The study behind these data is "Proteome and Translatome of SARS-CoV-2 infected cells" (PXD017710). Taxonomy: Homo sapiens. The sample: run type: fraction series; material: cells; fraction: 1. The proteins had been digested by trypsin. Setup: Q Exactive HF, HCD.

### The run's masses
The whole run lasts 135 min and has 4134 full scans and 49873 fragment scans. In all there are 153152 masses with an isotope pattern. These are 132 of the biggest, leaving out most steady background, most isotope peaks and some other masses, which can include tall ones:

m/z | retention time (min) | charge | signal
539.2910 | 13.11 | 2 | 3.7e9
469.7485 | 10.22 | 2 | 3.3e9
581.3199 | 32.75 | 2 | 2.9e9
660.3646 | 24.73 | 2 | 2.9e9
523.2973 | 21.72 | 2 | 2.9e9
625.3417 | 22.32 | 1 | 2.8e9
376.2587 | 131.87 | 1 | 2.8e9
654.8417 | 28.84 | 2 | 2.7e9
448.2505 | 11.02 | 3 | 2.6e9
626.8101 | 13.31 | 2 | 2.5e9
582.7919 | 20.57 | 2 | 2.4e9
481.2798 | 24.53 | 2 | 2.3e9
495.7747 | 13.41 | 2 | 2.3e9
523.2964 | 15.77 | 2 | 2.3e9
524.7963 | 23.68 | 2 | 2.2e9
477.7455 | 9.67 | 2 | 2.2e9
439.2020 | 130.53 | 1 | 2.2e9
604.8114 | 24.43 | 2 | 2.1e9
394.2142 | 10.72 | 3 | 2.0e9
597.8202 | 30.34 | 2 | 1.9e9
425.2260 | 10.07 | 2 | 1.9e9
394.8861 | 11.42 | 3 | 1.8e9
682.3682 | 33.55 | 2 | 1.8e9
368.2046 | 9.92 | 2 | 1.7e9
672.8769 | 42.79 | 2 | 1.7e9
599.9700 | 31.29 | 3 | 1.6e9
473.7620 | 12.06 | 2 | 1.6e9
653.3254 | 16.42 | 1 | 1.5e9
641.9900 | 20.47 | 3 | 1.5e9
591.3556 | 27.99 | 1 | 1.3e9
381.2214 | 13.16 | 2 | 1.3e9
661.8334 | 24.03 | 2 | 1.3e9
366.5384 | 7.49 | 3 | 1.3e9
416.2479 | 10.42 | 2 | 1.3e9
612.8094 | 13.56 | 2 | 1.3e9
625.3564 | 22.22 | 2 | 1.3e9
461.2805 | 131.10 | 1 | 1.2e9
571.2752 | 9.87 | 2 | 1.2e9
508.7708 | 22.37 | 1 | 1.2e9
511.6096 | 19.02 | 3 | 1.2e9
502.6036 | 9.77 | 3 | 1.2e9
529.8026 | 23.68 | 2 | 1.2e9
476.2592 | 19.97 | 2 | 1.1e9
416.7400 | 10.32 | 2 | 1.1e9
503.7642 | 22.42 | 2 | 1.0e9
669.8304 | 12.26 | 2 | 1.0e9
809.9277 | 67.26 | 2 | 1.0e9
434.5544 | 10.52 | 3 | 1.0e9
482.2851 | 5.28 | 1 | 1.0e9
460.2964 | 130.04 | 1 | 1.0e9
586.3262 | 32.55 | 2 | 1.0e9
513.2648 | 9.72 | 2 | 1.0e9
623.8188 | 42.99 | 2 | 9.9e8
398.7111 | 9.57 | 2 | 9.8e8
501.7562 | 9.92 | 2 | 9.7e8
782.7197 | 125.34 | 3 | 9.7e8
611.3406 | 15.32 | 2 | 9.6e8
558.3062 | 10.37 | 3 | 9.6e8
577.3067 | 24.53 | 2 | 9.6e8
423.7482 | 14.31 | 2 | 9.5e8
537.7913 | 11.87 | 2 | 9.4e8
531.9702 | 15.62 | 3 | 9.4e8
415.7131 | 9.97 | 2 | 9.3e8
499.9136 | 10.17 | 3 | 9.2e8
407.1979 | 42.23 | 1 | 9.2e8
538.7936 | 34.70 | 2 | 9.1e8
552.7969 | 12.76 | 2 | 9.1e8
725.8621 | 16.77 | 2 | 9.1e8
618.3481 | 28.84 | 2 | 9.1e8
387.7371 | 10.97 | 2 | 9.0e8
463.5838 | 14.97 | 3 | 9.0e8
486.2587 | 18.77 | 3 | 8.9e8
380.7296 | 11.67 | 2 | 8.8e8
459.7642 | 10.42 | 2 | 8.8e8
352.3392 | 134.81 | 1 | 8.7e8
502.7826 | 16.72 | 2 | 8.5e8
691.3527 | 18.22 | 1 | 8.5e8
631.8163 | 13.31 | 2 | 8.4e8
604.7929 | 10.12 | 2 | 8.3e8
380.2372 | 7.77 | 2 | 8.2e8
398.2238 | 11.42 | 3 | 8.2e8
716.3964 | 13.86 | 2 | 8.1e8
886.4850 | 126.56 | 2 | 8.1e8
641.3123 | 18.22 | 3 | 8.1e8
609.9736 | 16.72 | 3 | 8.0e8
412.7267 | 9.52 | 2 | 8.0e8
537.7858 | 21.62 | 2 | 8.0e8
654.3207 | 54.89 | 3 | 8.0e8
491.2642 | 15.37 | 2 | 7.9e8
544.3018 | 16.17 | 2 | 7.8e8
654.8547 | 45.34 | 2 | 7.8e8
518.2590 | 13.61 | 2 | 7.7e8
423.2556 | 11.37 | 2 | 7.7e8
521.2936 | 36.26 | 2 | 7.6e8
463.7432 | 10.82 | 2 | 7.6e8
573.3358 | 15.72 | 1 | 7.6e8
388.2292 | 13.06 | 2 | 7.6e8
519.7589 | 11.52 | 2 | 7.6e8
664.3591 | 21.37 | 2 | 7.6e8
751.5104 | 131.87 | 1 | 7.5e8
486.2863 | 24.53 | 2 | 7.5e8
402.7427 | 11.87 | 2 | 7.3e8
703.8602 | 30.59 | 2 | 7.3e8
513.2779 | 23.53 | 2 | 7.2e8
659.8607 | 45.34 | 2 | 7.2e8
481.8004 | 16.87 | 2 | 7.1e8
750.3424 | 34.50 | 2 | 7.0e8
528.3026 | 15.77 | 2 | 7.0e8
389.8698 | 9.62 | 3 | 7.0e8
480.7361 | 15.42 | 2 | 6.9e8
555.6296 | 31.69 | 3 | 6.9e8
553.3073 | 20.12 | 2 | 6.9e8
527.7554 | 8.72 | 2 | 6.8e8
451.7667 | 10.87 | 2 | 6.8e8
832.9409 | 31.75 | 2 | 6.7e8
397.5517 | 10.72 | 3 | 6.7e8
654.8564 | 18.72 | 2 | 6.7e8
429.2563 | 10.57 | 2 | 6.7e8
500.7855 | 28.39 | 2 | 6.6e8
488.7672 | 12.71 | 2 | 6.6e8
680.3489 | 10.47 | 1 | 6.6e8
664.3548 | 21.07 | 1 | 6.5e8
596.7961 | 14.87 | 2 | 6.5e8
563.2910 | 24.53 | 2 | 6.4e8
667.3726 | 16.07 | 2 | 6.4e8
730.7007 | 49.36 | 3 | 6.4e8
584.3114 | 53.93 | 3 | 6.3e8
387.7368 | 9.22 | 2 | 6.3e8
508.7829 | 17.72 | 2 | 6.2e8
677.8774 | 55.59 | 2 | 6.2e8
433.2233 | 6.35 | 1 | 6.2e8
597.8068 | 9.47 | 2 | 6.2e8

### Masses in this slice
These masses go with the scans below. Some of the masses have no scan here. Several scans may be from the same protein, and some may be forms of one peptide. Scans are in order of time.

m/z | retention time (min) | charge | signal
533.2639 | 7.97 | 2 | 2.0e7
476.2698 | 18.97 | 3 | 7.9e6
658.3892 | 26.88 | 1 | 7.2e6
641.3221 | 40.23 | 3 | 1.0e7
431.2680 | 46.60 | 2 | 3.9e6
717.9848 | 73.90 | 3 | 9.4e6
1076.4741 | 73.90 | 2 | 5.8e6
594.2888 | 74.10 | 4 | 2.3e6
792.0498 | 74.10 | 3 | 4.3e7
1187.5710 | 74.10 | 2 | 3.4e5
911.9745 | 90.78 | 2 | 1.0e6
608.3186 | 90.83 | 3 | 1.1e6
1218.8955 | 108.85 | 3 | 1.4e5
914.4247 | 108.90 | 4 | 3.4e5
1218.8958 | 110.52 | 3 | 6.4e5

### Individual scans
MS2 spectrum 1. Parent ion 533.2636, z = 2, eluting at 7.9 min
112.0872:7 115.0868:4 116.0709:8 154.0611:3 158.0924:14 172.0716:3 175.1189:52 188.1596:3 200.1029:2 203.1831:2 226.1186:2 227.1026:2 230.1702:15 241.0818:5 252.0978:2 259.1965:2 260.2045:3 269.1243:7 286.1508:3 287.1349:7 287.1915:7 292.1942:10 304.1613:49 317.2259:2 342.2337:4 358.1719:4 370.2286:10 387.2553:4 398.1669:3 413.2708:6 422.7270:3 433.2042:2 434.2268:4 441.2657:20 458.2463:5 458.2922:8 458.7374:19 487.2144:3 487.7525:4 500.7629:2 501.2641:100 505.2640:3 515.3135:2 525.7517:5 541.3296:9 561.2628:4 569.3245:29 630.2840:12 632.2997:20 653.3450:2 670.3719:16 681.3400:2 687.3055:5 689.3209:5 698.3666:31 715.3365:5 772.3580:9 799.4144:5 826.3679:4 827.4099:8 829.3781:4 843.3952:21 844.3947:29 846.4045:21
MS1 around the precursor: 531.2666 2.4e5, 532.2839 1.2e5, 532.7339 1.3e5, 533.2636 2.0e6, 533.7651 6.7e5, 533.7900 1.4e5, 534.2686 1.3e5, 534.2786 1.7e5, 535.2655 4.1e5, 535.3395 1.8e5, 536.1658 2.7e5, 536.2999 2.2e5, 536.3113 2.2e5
What each peak is: 501.2641 [parent-64^2], 175.1189 [y1], 304.1613 [y2], 698.3666 [b5-64], 569.3245 [b4-64], 632.2997 [y5], 441.2657 [b3-64], 230.1702 [intact tag], 158.0924 [y1-17], 370.2286 [b2-64], 827.4099 [b6-64], 287.1915 [b1], 112.0872 [R-17 immonium], 287.1349 [y2-17], 715.3365 [y6-64], 434.2268 [b2], 561.2628 [y4], 286.1508 [y2-18], 505.2640 [b3], 259.1965 [a1], 433.2042 [y3]
Ranking: {"[TMT6plex]-GM[Oxidation]AQEER": 0.99}

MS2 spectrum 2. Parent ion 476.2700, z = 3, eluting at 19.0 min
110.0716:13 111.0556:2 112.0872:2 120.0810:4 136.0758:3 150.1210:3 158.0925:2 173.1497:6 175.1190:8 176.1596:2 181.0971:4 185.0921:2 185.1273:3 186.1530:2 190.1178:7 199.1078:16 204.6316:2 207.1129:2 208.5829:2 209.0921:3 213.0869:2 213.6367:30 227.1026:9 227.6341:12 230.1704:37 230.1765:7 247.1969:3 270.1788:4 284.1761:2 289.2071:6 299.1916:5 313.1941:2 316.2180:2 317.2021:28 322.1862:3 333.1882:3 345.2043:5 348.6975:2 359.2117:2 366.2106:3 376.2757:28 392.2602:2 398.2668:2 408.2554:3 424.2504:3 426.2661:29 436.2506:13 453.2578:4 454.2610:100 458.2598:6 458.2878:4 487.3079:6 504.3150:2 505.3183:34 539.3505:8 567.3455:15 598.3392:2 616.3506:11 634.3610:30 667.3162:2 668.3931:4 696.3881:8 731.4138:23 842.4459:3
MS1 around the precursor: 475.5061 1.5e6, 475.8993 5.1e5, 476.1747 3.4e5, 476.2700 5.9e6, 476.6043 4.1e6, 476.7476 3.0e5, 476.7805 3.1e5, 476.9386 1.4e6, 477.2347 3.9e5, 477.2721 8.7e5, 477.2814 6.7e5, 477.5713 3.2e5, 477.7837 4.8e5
What each peak is: 454.2610 [b2], 230.1704 [intact tag], 505.3183 [y2], 634.3610 [y3], 426.2661 [a2], 376.2757 [y1], 317.2021 [b1], 731.4138 [y4], 199.1078 [int EP-28], 567.3455 [b3], 110.0716 [H immonium], 436.2506 [b2-18], 227.6341 [b2^2], 616.3506 [y3-18], 227.1026 [int EP], 539.3505 [a3], 696.3881 [b4], 487.3079 [y2-18], 289.2071 [a1], 668.3931 [a4], 209.0921 [int EP-18], 842.4459 [y5-18], 366.2106 [y4^2], 284.1761 [b3^2], 348.6975 [b4^2]
Ranking: {"[TMT6plex]-SHLEPEEK[TMT6plex]": 0.99}

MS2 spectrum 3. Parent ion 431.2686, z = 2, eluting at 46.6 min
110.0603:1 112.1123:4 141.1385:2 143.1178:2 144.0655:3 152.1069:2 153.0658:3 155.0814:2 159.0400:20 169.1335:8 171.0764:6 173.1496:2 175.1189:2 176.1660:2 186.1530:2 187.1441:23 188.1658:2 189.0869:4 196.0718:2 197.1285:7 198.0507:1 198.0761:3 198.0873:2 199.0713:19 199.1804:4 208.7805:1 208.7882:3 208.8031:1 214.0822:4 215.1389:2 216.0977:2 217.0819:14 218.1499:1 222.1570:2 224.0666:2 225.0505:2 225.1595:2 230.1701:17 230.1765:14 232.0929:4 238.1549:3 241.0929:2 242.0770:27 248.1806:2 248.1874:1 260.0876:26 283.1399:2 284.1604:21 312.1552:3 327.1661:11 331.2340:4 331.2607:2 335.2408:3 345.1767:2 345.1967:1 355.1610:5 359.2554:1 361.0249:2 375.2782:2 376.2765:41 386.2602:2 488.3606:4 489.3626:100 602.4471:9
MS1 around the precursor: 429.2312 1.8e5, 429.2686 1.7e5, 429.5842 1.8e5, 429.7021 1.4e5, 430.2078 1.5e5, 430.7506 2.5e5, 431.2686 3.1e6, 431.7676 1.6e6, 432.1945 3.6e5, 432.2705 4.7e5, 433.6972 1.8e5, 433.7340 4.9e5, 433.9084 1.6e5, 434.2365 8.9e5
What each peak is: no assignments
Ranking: none found

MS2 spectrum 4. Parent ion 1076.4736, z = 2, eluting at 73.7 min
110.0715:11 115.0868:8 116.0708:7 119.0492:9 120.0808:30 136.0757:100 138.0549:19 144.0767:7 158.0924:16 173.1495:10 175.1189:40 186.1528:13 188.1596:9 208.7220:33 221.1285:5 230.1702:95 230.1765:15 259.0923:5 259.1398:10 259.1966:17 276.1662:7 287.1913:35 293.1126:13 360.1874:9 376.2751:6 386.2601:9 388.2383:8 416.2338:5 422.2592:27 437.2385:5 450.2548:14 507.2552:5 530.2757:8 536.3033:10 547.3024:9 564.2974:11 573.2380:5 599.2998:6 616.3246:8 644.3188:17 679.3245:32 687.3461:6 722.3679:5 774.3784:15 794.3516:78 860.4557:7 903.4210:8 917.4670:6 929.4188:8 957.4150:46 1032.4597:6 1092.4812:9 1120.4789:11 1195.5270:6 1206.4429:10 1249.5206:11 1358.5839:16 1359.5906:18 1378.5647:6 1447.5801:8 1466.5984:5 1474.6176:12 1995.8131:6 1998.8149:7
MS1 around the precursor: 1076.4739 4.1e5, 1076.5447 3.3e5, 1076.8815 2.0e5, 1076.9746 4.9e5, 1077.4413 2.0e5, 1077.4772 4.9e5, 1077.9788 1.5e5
What each peak is: 136.0757 [Y immonium], 230.1702 [intact tag], 794.3516 [b5], 957.4150 [b6], 175.1189 [y1], 287.1913 [b1], 679.3245 [b4], 120.0808 [F immonium], 422.2592 [a2], 1359.5906 [y10+i], 259.1966 [a1], 158.0924 [y1-17], 1358.5839 [y10], 774.3784 [y6], 450.2548 [b2], 293.1126 [int YE], 564.2974 [b3], 1120.4789 [b7], 1249.5206 [b8], 259.1398 [y2-17], 536.3033 [a3], 360.1874 [y3-17], 1092.4812 [a7], 1447.5801 [b10-18], 903.4210 [y7], 929.4188 [a6], 276.1662 [y2], 1195.5270 [y9], 1378.5647 [b9], 687.3461 [y5], 1032.4597 [y8], 507.2552 [y4-17], 259.0923 [int EE]
Ranking: {"[TMT6plex]-GYNDDYYEESYFTTR": 0.99}

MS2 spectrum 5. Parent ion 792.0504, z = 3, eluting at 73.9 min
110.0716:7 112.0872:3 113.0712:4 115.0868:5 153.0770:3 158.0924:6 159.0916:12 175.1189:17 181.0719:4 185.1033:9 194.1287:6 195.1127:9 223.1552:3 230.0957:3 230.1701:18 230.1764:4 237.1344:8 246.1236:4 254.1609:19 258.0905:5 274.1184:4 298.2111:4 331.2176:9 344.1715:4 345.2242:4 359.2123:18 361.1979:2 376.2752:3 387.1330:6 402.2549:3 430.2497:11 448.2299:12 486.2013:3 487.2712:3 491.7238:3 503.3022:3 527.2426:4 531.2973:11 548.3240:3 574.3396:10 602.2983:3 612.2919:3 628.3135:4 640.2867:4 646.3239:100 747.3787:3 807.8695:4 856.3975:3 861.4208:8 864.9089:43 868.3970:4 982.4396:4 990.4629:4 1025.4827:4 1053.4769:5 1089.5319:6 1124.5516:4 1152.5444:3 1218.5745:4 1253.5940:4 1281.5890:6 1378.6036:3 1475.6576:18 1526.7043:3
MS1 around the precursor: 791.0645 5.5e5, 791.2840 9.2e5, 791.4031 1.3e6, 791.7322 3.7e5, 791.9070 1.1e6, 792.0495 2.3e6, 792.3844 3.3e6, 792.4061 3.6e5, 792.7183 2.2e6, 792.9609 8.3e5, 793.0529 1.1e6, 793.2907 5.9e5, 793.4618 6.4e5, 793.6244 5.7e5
What each peak is: 646.3239 [b4], 864.9089 [y14^2], 254.1609 [int PR], 359.2123 [b1], 230.1701 [intact tag], 1475.6576 [y12], 175.1189 [y1], 448.2299 [y3], 159.0916 [W immonium], 430.2497 [b2], 531.2973 [b3], 331.2176 [a1], 861.4208 [y7], 1089.5319 [y9], 387.1330 [int PC[Carbamidomethyl]E], 158.0924 [y1-17], 258.0905 [int PC[Carbamidomethyl]], 990.4629 [y8], 640.2867 [int PRPC[Carbamidomethyl]E], 274.1184 [int SW], 344.1715 [y2-17], 807.8695 [y13-17^2], 1218.5745 [y10], 246.1236 [int SW-28], 628.3135 [b4-18], 747.3787 [y6], 402.2549 [a2], 486.2013 [int PC[Carbamidomethyl]EV], 112.0872 [R-17 immonium], 856.3975 [y14-17^2], 230.0957 [int PC[Carbamidomethyl]-28], 1378.6036 [y11], 503.3022 [a3], 361.1979 [y2]
Ranking: {"[TMT6plex]-EATDPRPC[Carbamidomethyl]EVENAVESWR": 0.99}

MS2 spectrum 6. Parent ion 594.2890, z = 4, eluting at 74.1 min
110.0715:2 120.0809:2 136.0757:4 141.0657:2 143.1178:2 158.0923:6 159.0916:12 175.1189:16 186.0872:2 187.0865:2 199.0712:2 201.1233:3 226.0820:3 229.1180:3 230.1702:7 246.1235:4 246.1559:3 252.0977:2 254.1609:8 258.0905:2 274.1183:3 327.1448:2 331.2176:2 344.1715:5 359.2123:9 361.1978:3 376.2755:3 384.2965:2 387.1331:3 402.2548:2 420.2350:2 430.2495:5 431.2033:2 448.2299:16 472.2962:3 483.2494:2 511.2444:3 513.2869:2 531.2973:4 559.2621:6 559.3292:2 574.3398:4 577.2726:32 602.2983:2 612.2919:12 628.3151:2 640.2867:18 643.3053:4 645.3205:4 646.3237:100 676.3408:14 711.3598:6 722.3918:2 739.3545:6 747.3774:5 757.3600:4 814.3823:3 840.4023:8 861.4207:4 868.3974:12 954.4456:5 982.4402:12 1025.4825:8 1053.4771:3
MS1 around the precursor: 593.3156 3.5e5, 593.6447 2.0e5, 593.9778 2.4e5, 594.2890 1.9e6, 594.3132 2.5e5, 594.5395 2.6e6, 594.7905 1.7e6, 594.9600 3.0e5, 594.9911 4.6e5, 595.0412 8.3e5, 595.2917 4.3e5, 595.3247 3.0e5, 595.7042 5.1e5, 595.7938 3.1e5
Same neutral mass as scan 5, in a different charge state and at about the same time. Shared peaks include that scan's b2, b3, b4, y1, y2, y3, y6 and y7.
What each peak is: 646.3237 [b4], 577.2726 [y4], 640.2867 [int PRPC[Carbamidomethyl]E], 448.2299 [y3], 175.1189 [y1], 676.3408 [y5], 159.0916 [W immonium], 359.2123 [b1], 254.1609 [int PR], 230.1702 [intact tag], 158.0923 [y1-17], 739.3545 [int PRPC[Carbamidomethyl]EV], 559.2621 [y4-18], 344.1715 [y2-17], 430.2495 [b2], 747.3774 [y6], 861.4207 [y7], 643.3053 [b9^2], 246.1235 [int SW-28], 531.2973 [b3], 757.3600 [b11^2], 274.1183 [int SW], 511.2444 [int PRPC[Carbamidomethyl]], 387.1331 [int PC[Carbamidomethyl]E], 814.3823 [b12^2], 361.1978 [y2], 201.1233 [int EV-28], 229.1180 [int EV], 331.2176 [a1], 628.3151 [b4-18], 258.0905 [int PC[Carbamidomethyl]], 431.2033 [y3-17], 513.2869 [b3-18], 186.0872 [int NA], 402.2548 [a2]
Ranking: {"[TMT6plex]-EATDPRPC[Carbamidomethyl]EVENAVESWR": 0.99}

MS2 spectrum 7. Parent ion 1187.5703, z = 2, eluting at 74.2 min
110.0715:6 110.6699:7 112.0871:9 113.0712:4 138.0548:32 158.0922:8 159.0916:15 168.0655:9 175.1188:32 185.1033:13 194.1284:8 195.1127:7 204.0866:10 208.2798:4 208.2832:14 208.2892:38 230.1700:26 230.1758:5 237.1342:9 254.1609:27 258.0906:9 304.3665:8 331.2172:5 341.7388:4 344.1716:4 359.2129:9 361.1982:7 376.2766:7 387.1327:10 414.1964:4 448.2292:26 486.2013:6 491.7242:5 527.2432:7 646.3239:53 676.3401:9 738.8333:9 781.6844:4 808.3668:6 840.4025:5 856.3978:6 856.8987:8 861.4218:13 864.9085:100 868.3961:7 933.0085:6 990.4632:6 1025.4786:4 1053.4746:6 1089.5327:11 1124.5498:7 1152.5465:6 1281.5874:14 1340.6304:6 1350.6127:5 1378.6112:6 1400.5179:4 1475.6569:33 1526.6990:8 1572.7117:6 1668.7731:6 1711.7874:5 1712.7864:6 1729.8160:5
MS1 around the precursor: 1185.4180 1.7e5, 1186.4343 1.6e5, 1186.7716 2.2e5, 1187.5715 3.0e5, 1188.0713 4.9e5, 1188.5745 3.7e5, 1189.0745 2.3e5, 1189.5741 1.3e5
Same neutral mass as scan 6, at another charge and at about the same time. Recurring here: scan 6's b1, b4, y1, y2, y3, y5 and y7.
What each peak is: 864.9085 [y14^2], 646.3239 [b4], 1475.6569 [y12], 175.1188 [y1], 254.1609 [int PR], 448.2292 [y3], 230.1700 [intact tag], 159.0916 [W immonium], 861.4218 [y7], 1089.5327 [y9], 387.1327 [int PC[Carbamidomethyl]E], 112.0871 [R-17 immonium], 676.3401 [y5], 359.2129 [b1], 258.0906 [int PC[Carbamidomethyl]], 856.8987 [y14-17^2+i], 158.0922 [y1-17], 361.1982 [y2], 990.4632 [y8], 856.3978 [y14-17^2], 486.2013 [int PC[Carbamidomethyl]EV], 1712.7864 [y14-17+i], 1378.6112 [y11], 331.2172 [a1], 1711.7874 [y14-17], 344.1716 [y2-17], 414.1964 [int VENA]
Ranking: {"[TMT6plex]-EATDPRPC[Carbamidomethyl]EVENAVESWR": 0.99}

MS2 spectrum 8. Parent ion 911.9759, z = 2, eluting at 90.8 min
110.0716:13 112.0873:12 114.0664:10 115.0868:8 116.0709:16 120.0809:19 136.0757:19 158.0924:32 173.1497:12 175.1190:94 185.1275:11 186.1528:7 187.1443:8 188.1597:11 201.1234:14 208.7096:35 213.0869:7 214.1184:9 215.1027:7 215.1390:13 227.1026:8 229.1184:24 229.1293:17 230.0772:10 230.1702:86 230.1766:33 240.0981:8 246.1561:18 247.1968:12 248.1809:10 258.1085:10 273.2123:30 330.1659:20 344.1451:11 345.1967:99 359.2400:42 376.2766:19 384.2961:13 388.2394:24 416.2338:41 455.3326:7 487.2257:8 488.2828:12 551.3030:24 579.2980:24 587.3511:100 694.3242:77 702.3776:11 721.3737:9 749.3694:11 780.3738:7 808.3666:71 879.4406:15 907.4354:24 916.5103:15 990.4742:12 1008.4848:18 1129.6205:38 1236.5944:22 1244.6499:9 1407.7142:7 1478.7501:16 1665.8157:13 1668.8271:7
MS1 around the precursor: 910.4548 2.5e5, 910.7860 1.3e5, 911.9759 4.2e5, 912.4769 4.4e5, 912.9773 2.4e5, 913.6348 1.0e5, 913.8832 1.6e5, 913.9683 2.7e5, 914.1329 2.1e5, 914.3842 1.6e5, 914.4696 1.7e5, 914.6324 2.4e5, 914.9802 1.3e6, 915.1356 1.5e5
What each peak is: 587.3511 [y5], 345.1967 [b1], 175.1190 [y1], 230.1702 [intact tag], 694.3242 [b4], 808.3666 [b5], 359.2400 [y3], 416.2338 [b2], 1129.6205 [y10], 158.0924 [y1-17], 551.3030 [a3], 229.1184 [int LD], 907.4354 [b6], 388.2394 [a2], 579.2980 [b3], 1236.5944 [b9], 330.1659 [int TLD], 136.0757 [Y immonium], 1008.4848 [b7], 246.1561 [y2], 229.1293 [y2-17], 1478.7501 [y13], 879.4406 [a6], 916.5103 [y8], 201.1234 [int VT], 215.1390 [int TL], 112.0873 [R-17 immonium], 990.4742 [b7-18], 488.2828 [y4], 344.1451 [int DVE], 185.1275 [int LA], 702.3776 [y6], 230.0772 [int DN], 214.1184 [int NV], 1244.6499 [y11], 187.1443 [int TL-28], 215.1027 [int DV], 780.3738 [a5], 1407.7142 [y12]
Ranking: {"[TMT6plex]-DAYDNVTLDVELAR": 0.99}

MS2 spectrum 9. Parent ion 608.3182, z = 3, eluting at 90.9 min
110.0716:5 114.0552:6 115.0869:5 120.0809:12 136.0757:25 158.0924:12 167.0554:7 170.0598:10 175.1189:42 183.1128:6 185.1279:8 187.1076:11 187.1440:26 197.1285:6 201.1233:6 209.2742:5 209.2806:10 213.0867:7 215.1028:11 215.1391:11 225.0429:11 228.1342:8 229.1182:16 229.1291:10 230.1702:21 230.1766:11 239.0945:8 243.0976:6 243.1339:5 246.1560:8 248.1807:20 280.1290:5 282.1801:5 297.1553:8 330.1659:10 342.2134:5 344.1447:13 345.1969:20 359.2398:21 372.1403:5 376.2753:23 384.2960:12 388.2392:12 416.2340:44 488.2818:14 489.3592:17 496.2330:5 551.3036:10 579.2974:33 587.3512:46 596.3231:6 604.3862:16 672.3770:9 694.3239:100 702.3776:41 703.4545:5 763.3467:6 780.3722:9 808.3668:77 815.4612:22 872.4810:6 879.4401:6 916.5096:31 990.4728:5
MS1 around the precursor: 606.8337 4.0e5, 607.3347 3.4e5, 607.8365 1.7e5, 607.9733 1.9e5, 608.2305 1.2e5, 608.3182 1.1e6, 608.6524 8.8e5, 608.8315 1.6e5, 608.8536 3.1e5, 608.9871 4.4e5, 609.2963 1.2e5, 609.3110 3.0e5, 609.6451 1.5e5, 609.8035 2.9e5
Same neutral mass as scan 8, in a different charge state and at about the same time. Shared peaks include scan 8's b5, y1, y2, y3, y4, y5, y6 and y8.
What each peak is: 694.3239 [b4], 808.3668 [b5], 587.3512 [y5], 416.2340 [b2], 175.1189 [y1], 702.3776 [y6], 579.2974 [b3], 916.5096 [y8], 187.1440 [int TL-28], 136.0757 [Y immonium], 815.4612 [y7], 359.2398 [y3], 230.1702 [intact tag], 345.1969 [b1], 229.1182 [int LD], 488.2818 [y4], 344.1447 [int DVE], 158.0924 [y1-17], 388.2392 [a2], 187.1076 [int DV-28], 215.1391 [int TL], 215.1028 [int DV], 229.1291 [y2-17], 551.3036 [a3], 330.1659 [int TLD], 780.3722 [a5], 185.1279 [int LA], 246.1560 [y2], 197.1285 [int TL-18], 201.1233 [int VT], 183.1128 [int VT-18], 990.4728 [b7-18], 342.2134 [y3-17], 243.1339 [int EL]
Ranking: {"[TMT6plex]-DAYDNVTLDVELAR": 0.99}

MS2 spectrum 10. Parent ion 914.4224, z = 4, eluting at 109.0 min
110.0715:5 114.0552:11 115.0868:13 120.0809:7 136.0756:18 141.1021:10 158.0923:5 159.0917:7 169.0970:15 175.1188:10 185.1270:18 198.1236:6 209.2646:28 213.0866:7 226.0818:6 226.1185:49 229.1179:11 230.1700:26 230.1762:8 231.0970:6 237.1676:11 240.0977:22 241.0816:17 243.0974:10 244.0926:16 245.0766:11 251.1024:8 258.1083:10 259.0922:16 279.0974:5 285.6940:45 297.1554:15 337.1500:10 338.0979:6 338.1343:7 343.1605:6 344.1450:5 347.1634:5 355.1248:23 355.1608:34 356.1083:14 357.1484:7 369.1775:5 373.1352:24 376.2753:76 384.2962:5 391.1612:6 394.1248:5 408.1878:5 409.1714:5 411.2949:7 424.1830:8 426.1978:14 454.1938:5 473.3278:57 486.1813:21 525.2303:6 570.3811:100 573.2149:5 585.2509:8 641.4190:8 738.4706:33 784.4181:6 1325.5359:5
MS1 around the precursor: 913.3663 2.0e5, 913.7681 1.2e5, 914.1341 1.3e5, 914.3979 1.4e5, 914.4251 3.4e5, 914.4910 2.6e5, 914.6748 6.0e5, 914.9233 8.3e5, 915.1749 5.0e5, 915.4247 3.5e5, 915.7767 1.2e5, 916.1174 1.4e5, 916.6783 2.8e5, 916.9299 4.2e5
What each peak is: 570.3811 [y3], 376.2753 [y1], 473.3278 [y2], 226.1185 [int PQ], 285.6940 [y3^2], 355.1608 [int EPQ], 738.4706 [y5], 230.1700 [intact tag], 373.1352 [int EQD], 355.1248 [int EQD-18], 240.0977 [int EQ-18], 486.1813 [b4], 136.0756 [Y immonium], 241.0816 [int EE-18], 244.0926 [int QD], 259.0922 [int EE], 169.0970 [int AP], 297.1554 [int PQA], 426.1978 [int EPQA], 229.1179 [int VE], 245.0766 [int DE], 237.1676 [y2^2], 114.0552 [b1], 243.0974 [b2], 337.1500 [int EPQ-18], 258.1083 [int EQ], 141.1021 [int AP-28], 251.1024 [int DY-28], 585.2509 [b5], 641.4190 [y4], 231.0970 [int EE-28], 343.1605 [a3], 198.1236 [int PQ-28], 344.1450 [int DVE], 394.1248 [int DYD], 279.0974 [int DY]
Ranking: {"[Acetyl]-AEQDVENDLLDYDEEEEPQAPQESTPAPPK[TMT6plex]": 0.90}

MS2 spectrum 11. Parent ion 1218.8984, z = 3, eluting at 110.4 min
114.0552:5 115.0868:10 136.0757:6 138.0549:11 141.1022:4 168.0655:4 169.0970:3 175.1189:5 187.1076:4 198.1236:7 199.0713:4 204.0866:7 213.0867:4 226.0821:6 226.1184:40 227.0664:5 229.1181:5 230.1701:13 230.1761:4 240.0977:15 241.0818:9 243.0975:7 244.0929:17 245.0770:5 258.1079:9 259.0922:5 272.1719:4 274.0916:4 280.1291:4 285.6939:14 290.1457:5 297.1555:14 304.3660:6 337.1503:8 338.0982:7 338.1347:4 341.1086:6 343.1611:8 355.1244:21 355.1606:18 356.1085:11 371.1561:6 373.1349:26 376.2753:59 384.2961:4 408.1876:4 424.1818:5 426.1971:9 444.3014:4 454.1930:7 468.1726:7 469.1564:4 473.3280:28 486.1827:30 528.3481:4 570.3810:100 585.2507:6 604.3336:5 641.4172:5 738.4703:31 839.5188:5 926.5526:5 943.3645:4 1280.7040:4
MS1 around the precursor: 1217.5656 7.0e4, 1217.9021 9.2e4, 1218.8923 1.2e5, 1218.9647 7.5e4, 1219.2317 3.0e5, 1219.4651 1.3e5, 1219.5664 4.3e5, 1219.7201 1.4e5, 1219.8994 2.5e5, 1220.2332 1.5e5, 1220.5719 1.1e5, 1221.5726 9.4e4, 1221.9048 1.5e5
Same neutral mass as scan 10, in a different charge state. Shared peaks include scan 10's b4, b5, y1, y2, y3, y3^2, y4 and y5.
What each peak is: 570.3810 [y3], 376.2753 [y1], 226.1184 [int PQ], 738.4703 [y5], 486.1827 [b4], 473.3280 [y2], 373.1349 [int EQD], 355.1244 [int EQD-18], 355.1606 [int EPQ], 244.0929 [int QD], 240.0977 [int EQ-18], 285.6939 [y3^2], 297.1555 [int PQA], 230.1701 [intact tag], 258.1079 [int EQ], 426.1971 [int EPQA], 241.0818 [int EE-18], 337.1503 [int EPQ-18], 343.1611 [a3], 468.1726 [b4-18], 243.0975 [b2], 198.1236 [int PQ-28], 585.2507 [b5], 371.1561 [b3], 136.0757 [Y immonium], 114.0552 [b1], 259.0922 [int EE], 839.5188 [y6], 245.0770 [int DE], 229.1181 [int VE], 641.4172 [y4], 227.0664 [int DE-18], 926.5526 [y7], 1280.7040 [y10], 141.1022 [int AP-28], 469.1564 [b4-17], 943.3645 [b8], 169.0970 [int AP]
Ranking: {"[Acetyl]-AEQDVENDLLDYDEEEEPQAPQESTPAPPK[TMT6plex]": 0.90}

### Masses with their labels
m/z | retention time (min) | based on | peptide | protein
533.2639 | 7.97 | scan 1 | [TMT6plex]-GM[Oxidation]AQEER | DDX39A
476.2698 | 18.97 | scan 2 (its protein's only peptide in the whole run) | [TMT6plex]-SHLEPEEK[TMT6plex] | HIRIP3 (rests on one peptide)
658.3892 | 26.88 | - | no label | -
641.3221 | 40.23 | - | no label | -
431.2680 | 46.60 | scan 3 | no label | -
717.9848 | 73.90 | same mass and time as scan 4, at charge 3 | [TMT6plex]-GYNDDYYEESYFTTR | EMD
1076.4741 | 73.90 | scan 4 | [TMT6plex]-GYNDDYYEESYFTTR | EMD
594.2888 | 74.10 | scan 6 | [TMT6plex]-EATDPRPC[Carbamidomethyl]EVENAVESWR | CAPZA2
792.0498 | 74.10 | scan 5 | [TMT6plex]-EATDPRPC[Carbamidomethyl]EVENAVESWR | CAPZA2
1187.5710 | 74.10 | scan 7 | [TMT6plex]-EATDPRPC[Carbamidomethyl]EVENAVESWR | CAPZA2
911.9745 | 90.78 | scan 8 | [TMT6plex]-DAYDNVTLDVELAR | PRODH
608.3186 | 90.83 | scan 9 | [TMT6plex]-DAYDNVTLDVELAR | PRODH
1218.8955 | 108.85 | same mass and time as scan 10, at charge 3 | [Acetyl]-AEQDVENDLLDYDEEEEPQAPQESTPAPPK[TMT6plex] | DDX39A
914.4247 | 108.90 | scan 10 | [Acetyl]-AEQDVENDLLDYDEEEEPQAPQESTPAPPK[TMT6plex] | DDX39A
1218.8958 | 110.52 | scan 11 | [Acetyl]-AEQDVENDLLDYDEEEEPQAPQESTPAPPK[TMT6plex] | DDX39A

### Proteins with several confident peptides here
- Scans 1, 10 and 11: 2 peptides of ATP-dependent RNA helicase DDX39A (DDX39A, O00148). These scans cover residues 2-31 and 319-325 of its 427 residues.